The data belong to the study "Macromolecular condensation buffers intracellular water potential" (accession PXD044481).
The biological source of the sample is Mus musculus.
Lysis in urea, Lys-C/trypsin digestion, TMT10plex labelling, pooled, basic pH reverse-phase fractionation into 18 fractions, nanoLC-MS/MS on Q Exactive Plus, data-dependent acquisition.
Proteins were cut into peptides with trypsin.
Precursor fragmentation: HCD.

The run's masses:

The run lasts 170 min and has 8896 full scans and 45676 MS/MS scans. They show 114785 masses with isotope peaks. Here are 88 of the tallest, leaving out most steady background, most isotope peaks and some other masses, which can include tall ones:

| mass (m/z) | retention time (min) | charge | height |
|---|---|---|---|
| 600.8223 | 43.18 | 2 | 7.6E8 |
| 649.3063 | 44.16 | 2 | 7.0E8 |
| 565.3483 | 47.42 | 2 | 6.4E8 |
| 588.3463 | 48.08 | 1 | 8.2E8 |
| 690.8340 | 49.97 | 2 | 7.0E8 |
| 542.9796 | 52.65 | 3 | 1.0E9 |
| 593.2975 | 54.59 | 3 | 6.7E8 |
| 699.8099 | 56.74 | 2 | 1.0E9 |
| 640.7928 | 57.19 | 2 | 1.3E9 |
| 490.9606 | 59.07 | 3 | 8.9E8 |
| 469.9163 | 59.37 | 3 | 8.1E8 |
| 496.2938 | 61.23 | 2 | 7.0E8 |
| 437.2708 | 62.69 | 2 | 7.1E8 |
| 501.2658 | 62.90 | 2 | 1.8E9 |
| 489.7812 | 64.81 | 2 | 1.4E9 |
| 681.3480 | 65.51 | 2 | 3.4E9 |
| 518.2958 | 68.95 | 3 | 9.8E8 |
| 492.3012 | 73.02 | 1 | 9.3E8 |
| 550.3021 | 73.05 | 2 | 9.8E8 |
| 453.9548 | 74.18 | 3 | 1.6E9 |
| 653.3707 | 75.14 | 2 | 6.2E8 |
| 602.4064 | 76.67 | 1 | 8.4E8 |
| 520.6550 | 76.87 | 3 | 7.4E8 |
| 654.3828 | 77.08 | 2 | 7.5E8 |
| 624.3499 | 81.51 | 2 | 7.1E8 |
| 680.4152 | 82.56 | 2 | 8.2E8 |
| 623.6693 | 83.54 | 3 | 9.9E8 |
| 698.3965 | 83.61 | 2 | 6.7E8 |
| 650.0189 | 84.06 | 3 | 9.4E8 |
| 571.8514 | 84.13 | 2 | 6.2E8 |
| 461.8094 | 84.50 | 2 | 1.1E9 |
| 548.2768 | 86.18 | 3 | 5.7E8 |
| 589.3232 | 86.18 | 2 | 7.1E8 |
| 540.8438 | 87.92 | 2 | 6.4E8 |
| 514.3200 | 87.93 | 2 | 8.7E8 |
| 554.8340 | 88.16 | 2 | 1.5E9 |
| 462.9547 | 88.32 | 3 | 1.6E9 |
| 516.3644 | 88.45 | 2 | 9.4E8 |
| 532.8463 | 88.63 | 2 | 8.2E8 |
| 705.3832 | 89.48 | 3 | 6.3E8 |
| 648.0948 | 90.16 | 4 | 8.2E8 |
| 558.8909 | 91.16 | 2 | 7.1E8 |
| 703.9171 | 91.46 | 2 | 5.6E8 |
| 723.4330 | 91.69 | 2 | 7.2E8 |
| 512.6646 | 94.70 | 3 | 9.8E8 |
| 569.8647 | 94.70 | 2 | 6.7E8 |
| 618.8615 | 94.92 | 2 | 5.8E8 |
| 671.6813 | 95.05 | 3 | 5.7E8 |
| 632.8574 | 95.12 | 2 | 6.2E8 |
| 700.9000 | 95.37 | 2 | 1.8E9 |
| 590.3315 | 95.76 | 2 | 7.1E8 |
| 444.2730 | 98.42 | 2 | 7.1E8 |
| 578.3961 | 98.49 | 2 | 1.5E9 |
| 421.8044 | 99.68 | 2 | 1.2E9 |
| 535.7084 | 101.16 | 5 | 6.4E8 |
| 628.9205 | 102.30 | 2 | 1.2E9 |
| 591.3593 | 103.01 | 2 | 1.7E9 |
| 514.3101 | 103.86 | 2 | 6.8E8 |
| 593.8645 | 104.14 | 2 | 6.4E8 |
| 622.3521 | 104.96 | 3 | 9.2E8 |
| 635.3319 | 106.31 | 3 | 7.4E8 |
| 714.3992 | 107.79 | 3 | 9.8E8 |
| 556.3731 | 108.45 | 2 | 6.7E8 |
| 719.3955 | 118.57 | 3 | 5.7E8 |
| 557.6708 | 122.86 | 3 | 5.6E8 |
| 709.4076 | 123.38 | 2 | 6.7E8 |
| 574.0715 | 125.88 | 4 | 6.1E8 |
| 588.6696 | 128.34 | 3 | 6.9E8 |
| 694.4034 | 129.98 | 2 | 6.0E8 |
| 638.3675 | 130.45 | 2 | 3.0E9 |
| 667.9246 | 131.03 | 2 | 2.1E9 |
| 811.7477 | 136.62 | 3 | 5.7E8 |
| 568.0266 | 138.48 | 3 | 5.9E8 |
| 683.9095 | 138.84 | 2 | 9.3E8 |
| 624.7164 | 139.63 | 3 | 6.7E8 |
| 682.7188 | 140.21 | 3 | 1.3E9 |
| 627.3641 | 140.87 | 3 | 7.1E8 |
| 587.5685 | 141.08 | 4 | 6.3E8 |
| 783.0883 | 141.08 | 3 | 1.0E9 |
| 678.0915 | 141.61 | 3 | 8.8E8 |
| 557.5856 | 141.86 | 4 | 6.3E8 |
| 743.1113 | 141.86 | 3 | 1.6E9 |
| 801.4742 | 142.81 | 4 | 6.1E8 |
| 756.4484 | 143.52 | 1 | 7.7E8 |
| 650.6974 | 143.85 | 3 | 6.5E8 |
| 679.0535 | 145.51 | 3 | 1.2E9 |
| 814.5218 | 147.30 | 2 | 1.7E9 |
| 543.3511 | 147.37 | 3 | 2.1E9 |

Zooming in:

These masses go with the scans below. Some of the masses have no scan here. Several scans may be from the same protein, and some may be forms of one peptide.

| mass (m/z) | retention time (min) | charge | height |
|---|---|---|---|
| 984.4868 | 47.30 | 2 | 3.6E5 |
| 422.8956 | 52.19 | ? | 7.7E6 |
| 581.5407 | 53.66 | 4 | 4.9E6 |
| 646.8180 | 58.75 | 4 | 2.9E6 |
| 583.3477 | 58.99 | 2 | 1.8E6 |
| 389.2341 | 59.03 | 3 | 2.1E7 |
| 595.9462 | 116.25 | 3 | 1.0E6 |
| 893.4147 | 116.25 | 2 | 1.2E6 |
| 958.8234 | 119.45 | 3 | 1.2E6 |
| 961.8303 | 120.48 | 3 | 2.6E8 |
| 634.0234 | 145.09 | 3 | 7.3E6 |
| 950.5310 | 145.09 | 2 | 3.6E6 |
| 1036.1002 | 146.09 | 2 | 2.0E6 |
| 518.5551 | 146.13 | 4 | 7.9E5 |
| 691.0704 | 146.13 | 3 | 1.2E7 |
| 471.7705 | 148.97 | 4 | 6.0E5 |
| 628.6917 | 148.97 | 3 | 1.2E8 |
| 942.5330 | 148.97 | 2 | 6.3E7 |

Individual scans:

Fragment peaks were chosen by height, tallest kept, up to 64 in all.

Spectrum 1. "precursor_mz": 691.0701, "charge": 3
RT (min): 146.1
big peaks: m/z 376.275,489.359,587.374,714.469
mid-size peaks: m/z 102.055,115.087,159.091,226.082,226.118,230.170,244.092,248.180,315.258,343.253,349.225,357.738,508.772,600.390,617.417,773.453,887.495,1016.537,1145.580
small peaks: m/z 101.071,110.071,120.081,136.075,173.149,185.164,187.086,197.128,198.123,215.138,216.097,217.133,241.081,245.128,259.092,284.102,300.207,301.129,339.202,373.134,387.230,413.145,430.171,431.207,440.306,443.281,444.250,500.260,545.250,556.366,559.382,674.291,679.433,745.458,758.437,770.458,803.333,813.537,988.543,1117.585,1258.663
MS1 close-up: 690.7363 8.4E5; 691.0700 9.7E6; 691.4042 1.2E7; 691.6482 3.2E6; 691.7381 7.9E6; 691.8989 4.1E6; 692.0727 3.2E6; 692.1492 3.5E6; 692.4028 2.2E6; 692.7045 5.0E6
Identified fragments: 376.275 [y1], 489.359 [y2], 617.417 [y3], 714.469 [y4], 357.738 [y4^2], 813.537 [y5], 343.253 [b1], 440.306 [b2], 587.374 [b3], 773.453 [b4], 887.495 [b5], 1016.537 [b6], 1145.580 [b7], 1258.663 [b8], 600.390 [y3-NH3], 349.225 [y4-NH3^2], 315.258 [a1], 559.382 [a3], 745.458 [a4], 988.543 [a6], 1117.585 [a7], 197.128 [internal-VP], 198.123 [internal-PQ-CO], 216.097 [internal-NE-CO], 217.133 [internal-PF-CO], 226.082 [internal-NE-H2O], 226.118 [internal-PQ], 241.081 [internal-EE-H2O], 244.092 [internal-NE], 245.128 [internal-PF], 259.092 [internal-EE], 301.129 [internal-WN], 339.202 [internal-PQI], 373.134 [internal-NEE], 430.171 [internal-WNE], 431.207 [internal-PFW], 545.250 [internal-PFWN], 674.291 [internal-PFWNE], 803.333 [internal-PFWNEE], 101.071 [immonium Q], 102.055 [immonium E], 120.081 [immonium F], 159.091 [immonium W], 230.170 [intact tag]
Sequence: (+229.16)-LPFWNEEIVPQIK(+229.16) (0.99)
Protein: Phosphoglycerate mutase 1 (Pgam1, Q9DBJ1)

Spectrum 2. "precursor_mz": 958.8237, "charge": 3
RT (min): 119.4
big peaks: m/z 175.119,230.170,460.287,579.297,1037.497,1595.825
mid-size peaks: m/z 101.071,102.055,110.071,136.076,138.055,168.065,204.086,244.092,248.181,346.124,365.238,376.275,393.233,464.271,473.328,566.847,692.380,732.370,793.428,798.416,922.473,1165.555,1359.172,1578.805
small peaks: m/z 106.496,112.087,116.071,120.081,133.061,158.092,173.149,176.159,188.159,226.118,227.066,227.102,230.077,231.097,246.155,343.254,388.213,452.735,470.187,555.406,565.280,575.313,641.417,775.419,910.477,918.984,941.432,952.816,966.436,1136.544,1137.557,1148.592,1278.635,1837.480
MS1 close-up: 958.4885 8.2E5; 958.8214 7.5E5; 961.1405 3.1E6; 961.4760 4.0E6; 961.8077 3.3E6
Identified fragments: 175.119 [y1], 246.155 [y2], 460.287 [y4], 575.313 [y5], 566.847 [y8^2], 393.233 [b1], 464.271 [b2], 579.297 [b3], 692.380 [b4], 793.428 [b5], 922.473 [b6], 1037.497 [b7], 1165.555 [b8], 1278.635 [b9], 158.092 [y1-NH3], 1578.805 [y12-H2O], 910.477 [y14-H2O^2], 775.419 [b5-H2O], 365.238 [a1], 1137.557 [a8], 952.816 [precursor-H2O^3], 231.097 [internal-TE], 244.092 [internal-DQ], 346.124 [internal-TED], 101.071 [immonium Q], 102.055 [immonium E], 112.087 [immonium R-NH3], 136.076 [immonium Y], 230.170 [intact tag]
Sequence: (+229.16)-YADLTEDQLPSC(+47.98)ESLK(+229.16)DTIAR (0.85)
Protein: Phosphoglycerate mutase 1 (Pgam1, Q9DBJ1)

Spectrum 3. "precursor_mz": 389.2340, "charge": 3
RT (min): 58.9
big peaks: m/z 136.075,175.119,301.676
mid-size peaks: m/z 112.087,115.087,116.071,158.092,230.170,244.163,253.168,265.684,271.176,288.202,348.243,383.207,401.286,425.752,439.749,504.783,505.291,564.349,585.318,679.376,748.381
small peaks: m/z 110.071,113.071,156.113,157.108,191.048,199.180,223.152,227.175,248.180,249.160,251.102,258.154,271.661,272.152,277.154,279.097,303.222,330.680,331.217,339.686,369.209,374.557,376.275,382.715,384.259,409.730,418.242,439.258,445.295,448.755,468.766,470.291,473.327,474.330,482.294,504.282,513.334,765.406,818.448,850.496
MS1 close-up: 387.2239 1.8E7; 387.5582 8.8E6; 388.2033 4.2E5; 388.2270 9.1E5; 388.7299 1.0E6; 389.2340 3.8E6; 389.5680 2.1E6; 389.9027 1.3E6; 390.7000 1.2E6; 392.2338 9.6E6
Identified fragments: 175.119 [y1], 288.202 [y2], 401.286 [y3], 564.349 [y4], 679.376 [y5], 418.242 [y6^2], 331.217 [b1], 244.163 [b2^2], 301.676 [b3^2], 765.406 [b4], 383.207 [b4^2], 439.749 [b5^2], 157.108 [y1-H2O], 158.092 [y1-NH3], 271.176 [y2-NH3], 384.259 [y3-NH3], 818.448 [y6-NH3], 409.730 [y6-NH3^2], 470.291 [b2-NH3], 585.318 [b3-NH3], 748.381 [b4-NH3], 303.222 [a1], 199.180 [internal-LI-CO], 227.175 [internal-LI], 249.160 [internal-YL-CO], 251.102 [internal-DY-CO], 277.154 [internal-YL], 279.097 [internal-DY], 112.087 [immonium R-NH3], 136.075 [immonium Y], 230.170 [intact tag]
Sequence: (+229.16)-TRDYLIR (0.99)
Protein: E3 SUMO-protein ligase RanBP2 (Ranbp2, Q9ERU9)

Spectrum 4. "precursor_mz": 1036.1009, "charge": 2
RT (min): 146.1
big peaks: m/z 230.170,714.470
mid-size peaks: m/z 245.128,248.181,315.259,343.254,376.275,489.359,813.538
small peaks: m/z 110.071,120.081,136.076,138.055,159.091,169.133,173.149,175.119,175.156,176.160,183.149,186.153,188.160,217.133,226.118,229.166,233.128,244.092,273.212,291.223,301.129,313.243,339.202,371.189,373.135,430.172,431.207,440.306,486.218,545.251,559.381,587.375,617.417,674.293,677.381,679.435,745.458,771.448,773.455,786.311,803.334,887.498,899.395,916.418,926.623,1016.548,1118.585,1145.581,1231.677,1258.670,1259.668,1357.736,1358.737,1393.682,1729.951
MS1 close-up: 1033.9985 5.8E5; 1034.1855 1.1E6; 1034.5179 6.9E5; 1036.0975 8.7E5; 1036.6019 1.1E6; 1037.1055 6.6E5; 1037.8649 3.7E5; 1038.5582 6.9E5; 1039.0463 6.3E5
The same neutral mass as scan 1, at another charge and at about the same time. Shared peaks include scan 1's b6, b7, b8, y1, y2, y3, y4 and y5.
Identified fragments: 376.275 [y1], 489.359 [y2], 617.417 [y3], 714.470 [y4], 813.538 [y5], 926.623 [y6], 343.254 [b1], 440.306 [b2], 587.375 [b3], 773.455 [b4], 887.498 [b5], 1016.548 [b6], 1145.581 [b7], 1258.670 [b8], 1357.736 [b9], 315.259 [a1], 559.381 [a3], 745.458 [a4], 217.133 [internal-PF-CO], 226.118 [internal-PQ], 244.092 [internal-NE], 245.128 [internal-PF], 301.129 [internal-WN], 339.202 [internal-PQI], 373.135 [internal-NEE], 430.172 [internal-WNE], 431.207 [internal-PFW], 486.218 [internal-NEEI], 545.251 [internal-PFWN], 674.293 [internal-PFWNE], 803.334 [internal-PFWNEE], 120.081 [immonium F], 159.091 [immonium W], 230.170 [intact tag]
Sequence: (+229.16)-LPFWNEEIVPQIK(+229.16) (0.99)
Protein: Phosphoglycerate mutase 1 (Pgam1, Q9DBJ1)

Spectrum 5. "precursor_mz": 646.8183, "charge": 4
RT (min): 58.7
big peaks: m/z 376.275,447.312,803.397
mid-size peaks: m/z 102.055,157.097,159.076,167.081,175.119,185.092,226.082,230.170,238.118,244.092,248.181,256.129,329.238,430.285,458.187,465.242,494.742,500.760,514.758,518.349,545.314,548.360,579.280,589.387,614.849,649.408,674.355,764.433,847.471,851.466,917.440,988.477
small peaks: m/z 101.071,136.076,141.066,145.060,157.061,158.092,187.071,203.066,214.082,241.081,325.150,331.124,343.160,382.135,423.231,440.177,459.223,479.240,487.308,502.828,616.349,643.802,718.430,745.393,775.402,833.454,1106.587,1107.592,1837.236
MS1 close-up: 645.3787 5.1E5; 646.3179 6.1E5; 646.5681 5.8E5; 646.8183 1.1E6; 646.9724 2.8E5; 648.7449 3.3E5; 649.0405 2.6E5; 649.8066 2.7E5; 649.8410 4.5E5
Identified fragments: 376.275 [y1], 447.312 [y2], 548.360 [y3], 649.408 [y4], 764.433 [y5], 851.466 [y6], 1106.587 [y9], 329.238 [b1], 430.285 [b2], 545.314 [b3], 674.355 [b4], 803.397 [b5], 917.440 [b6], 988.477 [b7], 833.454 [y6-H2O], 775.402 [a5], 141.066 [internal-AS-H2O], 145.060 [internal-SG], 157.097 [internal-PS-CO], 159.076 [internal-AS], 167.081 [internal-PS-H2O], 185.092 [internal-PS], 187.071 [internal-AD], 203.066 [internal-SD], 226.082 [internal-EN-H2O], 238.118 [internal-APS-H2O], 244.092 [internal-EN], 256.129 [internal-APS], 331.124 [internal-SGAD], 343.160 [internal-PSAS], 458.187 [internal-PSASD], 102.055 [immonium E], 230.170 [intact tag], 1107.592 [y9+i]
Sequence: (+229.16)-VTDEENASSGADAPSASDTTAK(+229.16) via the M+2 peak (0.99)
Protein: E3 SUMO-protein ligase RanBP2 (Ranbp2, Q9ERU9)

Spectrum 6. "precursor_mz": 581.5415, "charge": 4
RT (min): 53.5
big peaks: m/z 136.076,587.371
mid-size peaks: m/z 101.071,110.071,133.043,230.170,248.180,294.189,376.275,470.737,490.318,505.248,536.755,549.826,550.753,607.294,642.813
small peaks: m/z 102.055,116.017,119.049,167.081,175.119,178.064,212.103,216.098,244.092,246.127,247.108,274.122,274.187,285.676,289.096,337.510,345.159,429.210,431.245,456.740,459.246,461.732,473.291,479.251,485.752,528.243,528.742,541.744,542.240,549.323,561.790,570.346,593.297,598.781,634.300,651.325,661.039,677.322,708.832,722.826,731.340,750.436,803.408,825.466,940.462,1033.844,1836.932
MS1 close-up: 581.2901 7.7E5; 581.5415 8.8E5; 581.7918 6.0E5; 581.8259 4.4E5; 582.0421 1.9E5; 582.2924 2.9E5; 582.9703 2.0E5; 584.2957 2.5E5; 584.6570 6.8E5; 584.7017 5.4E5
Identified fragments: 376.275 [y1], 490.318 [y2], 587.371 [y3], 294.189 [y3^2], 750.436 [y4], 803.408 [b6], 940.462 [b7], 470.737 [b7^2], 550.753 [b8^2], 607.294 [b9^2], 642.813 [b10^2], 722.826 [b11^2], 473.291 [y2-NH3], 570.346 [y3-NH3], 285.676 [y3-NH3^2], 461.732 [b7-H2O^2], 541.744 [b8-H2O^2], 542.240 [b8-NH3^2], 598.781 [b9-NH3^2], 634.300 [b10-NH3^2], 212.103 [internal-PN], 246.127 [internal-C(+57.02)I-CO], 274.122 [internal-C(+57.02)I], 289.096 [internal-C(+57.02)Q], 345.159 [internal-C(+57.02)IA], 101.071 [immonium Q], 102.055 [immonium E], 110.071 [immonium H], 133.043 [immonium C(cam)], 136.076 [immonium Y], 230.170 [intact tag]
Sequence: (+229.16)-NEASATHC(+57.02)IAC(+57.02)QYPNK(+229.16) via the M+1 peak (0.99)
Protein: E3 SUMO-protein ligase RanBP2 (Ranbp2, Q9ERU9)

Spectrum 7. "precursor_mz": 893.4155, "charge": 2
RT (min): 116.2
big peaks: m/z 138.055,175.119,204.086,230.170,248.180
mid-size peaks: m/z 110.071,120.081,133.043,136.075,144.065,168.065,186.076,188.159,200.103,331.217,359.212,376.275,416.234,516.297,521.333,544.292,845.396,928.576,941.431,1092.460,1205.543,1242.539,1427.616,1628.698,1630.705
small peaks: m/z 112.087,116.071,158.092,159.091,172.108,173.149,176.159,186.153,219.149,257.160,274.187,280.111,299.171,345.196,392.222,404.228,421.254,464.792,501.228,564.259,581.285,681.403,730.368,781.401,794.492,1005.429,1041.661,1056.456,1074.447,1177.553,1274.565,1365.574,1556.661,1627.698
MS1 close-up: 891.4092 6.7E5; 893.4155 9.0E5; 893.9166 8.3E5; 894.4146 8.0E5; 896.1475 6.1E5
Identified fragments: 175.119 [y1], 274.187 [y2], 421.254 [y3], 581.285 [y4], 781.401 [y6], 941.431 [y7], 1056.456 [y8], 1242.539 [y9], 1427.616 [y11], 359.212 [b1], 416.234 [b2], 544.292 [b3], 730.368 [b4], 845.396 [b5], 1005.429 [b6], 1092.460 [b7], 1205.543 [b8], 1365.574 [b9], 158.092 [y1-NH3], 257.160 [y2-NH3], 404.228 [y3-NH3], 564.259 [y4-NH3], 1074.447 [b7-H2O], 331.217 [a1], 516.297 [a3], 1177.553 [a8], 112.087 [immonium R-NH3], 120.081 [immonium F], 133.043 [immonium C(cam)], 159.091 [immonium W], 230.170 [intact tag]
Sequence: (+229.16)-EGQWDC(+57.02)SLC(+57.02)FVR (0.99)
Protein: E3 SUMO-protein ligase RanBP2 (Ranbp2, Q9ERU9)

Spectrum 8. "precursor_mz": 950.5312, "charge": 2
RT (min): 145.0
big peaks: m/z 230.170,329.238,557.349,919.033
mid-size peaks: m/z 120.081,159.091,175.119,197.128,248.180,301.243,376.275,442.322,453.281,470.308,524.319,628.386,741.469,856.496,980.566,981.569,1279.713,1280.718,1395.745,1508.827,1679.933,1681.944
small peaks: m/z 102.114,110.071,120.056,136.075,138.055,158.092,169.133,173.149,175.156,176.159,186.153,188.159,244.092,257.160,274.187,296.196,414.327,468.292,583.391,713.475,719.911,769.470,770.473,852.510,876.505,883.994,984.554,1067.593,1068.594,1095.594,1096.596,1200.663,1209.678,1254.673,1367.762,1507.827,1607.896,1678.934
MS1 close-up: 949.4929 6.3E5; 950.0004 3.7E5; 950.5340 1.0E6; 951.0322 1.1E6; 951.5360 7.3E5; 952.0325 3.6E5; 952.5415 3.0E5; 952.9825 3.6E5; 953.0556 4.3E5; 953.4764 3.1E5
Identified fragments: 175.119 [y1], 274.187 [y2], 470.308 [y4], 583.391 [y5], 769.470 [y6], 329.238 [b1], 442.322 [b2], 557.349 [b3], 628.386 [b4], 741.469 [b5], 856.496 [b6], 984.554 [b7], 158.092 [y1-NH3], 257.160 [y2-NH3], 453.281 [y4-NH3], 852.510 [y7-CH4SO], 980.566 [y8-CH4SO], 1095.594 [y9-CH4SO], 1254.673 [y10-H2O], 1279.713 [y11-CH4SO], 1507.827 [y13-CH4SO], 1067.593 [b8-CH4SO], 301.243 [a1], 414.327 [a2], 713.475 [a5], 296.196 [internal-PVV], 159.091 [immonium W], 230.170 [intact tag], 1068.594 [b8-CH4SO+i]
Sequence: (+229.16)-VLDAIDQM(+15.99)WLPVVR (0.98)
Protein: Phosphoglycerate mutase 1 (Pgam1, Q9DBJ1)

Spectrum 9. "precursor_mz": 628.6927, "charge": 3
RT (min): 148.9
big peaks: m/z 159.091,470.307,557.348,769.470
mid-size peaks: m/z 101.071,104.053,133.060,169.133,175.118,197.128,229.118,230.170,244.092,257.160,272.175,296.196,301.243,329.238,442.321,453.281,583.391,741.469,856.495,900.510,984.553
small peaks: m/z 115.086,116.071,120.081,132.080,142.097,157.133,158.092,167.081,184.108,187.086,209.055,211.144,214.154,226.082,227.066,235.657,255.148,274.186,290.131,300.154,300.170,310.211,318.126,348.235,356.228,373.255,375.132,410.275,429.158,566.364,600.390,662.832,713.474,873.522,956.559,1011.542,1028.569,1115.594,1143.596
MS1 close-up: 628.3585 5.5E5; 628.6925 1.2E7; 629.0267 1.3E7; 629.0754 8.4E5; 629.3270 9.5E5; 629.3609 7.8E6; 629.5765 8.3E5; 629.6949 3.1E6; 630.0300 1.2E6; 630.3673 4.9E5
Relative to scan 8, the neutral mass is about 15.99 Da lighter. Recurring here: that scan's b5, b6, b7, y1, y2, y4, y5 and y6.
Identified fragments: 175.118 [y1], 274.186 [y2], 373.255 [y3], 470.307 [y4], 235.657 [y4^2], 583.391 [y5], 769.470 [y6], 900.510 [y7], 1028.569 [y8], 1143.596 [y9], 329.238 [b1], 442.321 [b2], 557.348 [b3], 741.469 [b5], 856.495 [b6], 984.553 [b7], 1115.594 [b8], 158.092 [y1-NH3], 257.160 [y2-NH3], 356.228 [y3-NH3], 453.281 [y4-NH3], 566.364 [y5-NH3], 1011.542 [y8-NH3], 301.243 [a1], 713.474 [a5], 956.559 [a7], 169.133 [internal-PV-CO], 197.128 [internal-PV], 211.144 [internal-LP], 229.118 [internal-LD], 244.092 [internal-DQ], 272.175 [internal-WL-CO], 290.131 [internal-MW-CO], 296.196 [internal-PVV], 300.154 [internal-LDA], 300.170 [internal-WL], 310.211 [internal-LPV], 318.126 [internal-MW], 375.132 [internal-DQM], 101.071 [immonium Q], 104.053 [immonium M], 159.091 [immonium W], 230.170 [intact tag]
Sequence: (+229.16)-VLDAIDQMWLPVVR (0.99)
Protein: Phosphoglycerate mutase 1 (Pgam1, Q9DBJ1)

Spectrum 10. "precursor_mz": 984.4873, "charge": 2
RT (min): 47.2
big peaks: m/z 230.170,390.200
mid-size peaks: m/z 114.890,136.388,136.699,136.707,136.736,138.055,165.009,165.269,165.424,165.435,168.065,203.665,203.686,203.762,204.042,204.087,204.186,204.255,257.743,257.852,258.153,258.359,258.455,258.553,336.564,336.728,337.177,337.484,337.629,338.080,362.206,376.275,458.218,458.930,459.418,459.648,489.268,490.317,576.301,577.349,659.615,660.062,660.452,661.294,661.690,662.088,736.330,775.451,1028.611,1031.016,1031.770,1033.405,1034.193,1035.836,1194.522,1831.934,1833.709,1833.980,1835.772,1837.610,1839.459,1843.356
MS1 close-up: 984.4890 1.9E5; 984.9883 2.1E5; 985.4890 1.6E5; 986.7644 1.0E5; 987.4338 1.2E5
Identified fragments: 376.275 [y1], 490.317 [y2], 577.349 [y3], 775.451 [y5], 390.200 [b1], 489.268 [b2], 576.301 [b3], 736.330 [b4], 362.206 [a1], 230.170 [intact tag]
Sequence: (+229.16)-C(+57.02)VSC(+57.02)QNTNPTSNK(+229.16) (0.99)
Protein: E3 SUMO-protein ligase RanBP2 (Ranbp2, Q9ERU9)

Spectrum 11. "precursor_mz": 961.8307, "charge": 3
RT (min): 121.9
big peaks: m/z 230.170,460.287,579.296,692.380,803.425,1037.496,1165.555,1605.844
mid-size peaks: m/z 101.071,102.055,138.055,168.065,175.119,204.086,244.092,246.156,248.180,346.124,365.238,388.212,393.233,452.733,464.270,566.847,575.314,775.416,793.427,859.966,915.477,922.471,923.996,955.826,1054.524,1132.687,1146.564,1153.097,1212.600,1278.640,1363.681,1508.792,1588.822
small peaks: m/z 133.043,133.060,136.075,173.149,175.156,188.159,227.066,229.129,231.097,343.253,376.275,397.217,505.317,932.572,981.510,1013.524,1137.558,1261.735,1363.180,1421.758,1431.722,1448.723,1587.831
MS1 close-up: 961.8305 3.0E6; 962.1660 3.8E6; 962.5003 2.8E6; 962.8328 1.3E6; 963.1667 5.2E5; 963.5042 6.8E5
Compared with scan 2, this peptide measures about 9.02 Da heavier. Shared peaks include scan 2's b7, b8, b9, y1, y2, y4, y5 and y8^2.
Identified fragments: 175.119 [y1], 246.156 [y2], 460.287 [y4], 575.314 [y5], 932.572 [y6], 1132.687 [y8], 566.847 [y8^2], 1261.735 [y9], 1421.758 [y10], 1508.792 [y11], 1605.844 [y12], 803.425 [y12^2], 859.966 [y13^2], 923.996 [y14^2], 981.510 [y15^2], 1153.097 [y18^2], 393.233 [b1], 464.270 [b2], 579.296 [b3], 692.380 [b4], 793.427 [b5], 922.471 [b6], 1037.496 [b7], 1165.555 [b8], 1278.640 [b9], 1212.600 [b17^2], 229.129 [y2-NH3], 1587.831 [y12-H2O], 1588.822 [y12-NH3], 915.477 [y14-NH3^2], 775.416 [b5-H2O], 1146.564 [b16-NH3^2], 365.238 [a1], 1137.558 [a8], 955.826 [precursor-H2O^3], 231.097 [internal-TE], 244.092 [internal-DQ], 346.124 [internal-TED], 101.071 [immonium Q], 102.055 [immonium E], 133.043 [immonium C(cam)], 136.075 [immonium Y], 230.170 [intact tag]
Sequence: (+229.16)-YADLTEDQLPSC(+57.02)ESLK(+229.16)DTIAR (0.99)
Protein: Phosphoglycerate mutase 1 (Pgam1, Q9DBJ1)

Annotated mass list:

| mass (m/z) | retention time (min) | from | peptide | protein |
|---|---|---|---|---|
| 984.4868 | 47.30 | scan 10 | (+229.16)-C(+57.02)VSC(+57.02)QNTNPTSNK(+229.16) | Ranbp2 |
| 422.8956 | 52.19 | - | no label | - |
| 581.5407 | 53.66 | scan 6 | (+229.16)-NEASATHC(+57.02)IAC(+57.02)QYPNK(+229.16) via the M+1 peak | Ranbp2 |
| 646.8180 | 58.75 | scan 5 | (+229.16)-VTDEENASSGADAPSASDTTAK(+229.16) via the M+2 peak | Ranbp2 |
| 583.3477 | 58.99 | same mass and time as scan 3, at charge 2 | (+229.16)-TRDYLIR | Ranbp2 |
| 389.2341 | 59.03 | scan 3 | (+229.16)-TRDYLIR | Ranbp2 |
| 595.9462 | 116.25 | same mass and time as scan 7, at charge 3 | (+229.16)-EGQWDC(+57.02)SLC(+57.02)FVR | Ranbp2 |
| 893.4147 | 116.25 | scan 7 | (+229.16)-EGQWDC(+57.02)SLC(+57.02)FVR | Ranbp2 |
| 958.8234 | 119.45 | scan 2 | (+229.16)-YADLTEDQLPSC(+47.98)ESLK(+229.16)DTIAR | Pgam1 |
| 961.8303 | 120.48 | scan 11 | (+229.16)-YADLTEDQLPSC(+57.02)ESLK(+229.16)DTIAR | Pgam1 |
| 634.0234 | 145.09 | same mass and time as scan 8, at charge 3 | (+229.16)-VLDAIDQM(+15.99)WLPVVR | Pgam1 |
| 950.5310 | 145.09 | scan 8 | (+229.16)-VLDAIDQM(+15.99)WLPVVR | Pgam1 |
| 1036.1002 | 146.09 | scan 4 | (+229.16)-LPFWNEEIVPQIK(+229.16) | Pgam1 |
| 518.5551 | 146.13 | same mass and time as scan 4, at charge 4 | (+229.16)-LPFWNEEIVPQIK(+229.16) | Pgam1 |
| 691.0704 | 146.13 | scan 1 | (+229.16)-LPFWNEEIVPQIK(+229.16) | Pgam1 |
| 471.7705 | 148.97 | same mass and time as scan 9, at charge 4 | (+229.16)-VLDAIDQMWLPVVR | Pgam1 |
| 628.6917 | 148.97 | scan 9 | (+229.16)-VLDAIDQMWLPVVR | Pgam1 |
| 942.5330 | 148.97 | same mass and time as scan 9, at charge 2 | (+229.16)-VLDAIDQMWLPVVR | Pgam1 |

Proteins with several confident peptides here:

- Scans 1, 2, 4, 8, 9 and 11: 3 peptides of Phosphoglycerate mutase 1 (Pgam1, Q9DBJ1). These scans cover residues 70-83, 142-162 and 164-176 of its 254 residues.
- Scans 3, 5, 6, 7 and 10: 5 peptides of E3 SUMO-protein ligase RanBP2 (Ranbp2, Q9ERU9). These scans cover residues 714-720, 1366-1378, 1559-1586 and 2028-2049 of its 3053 residues.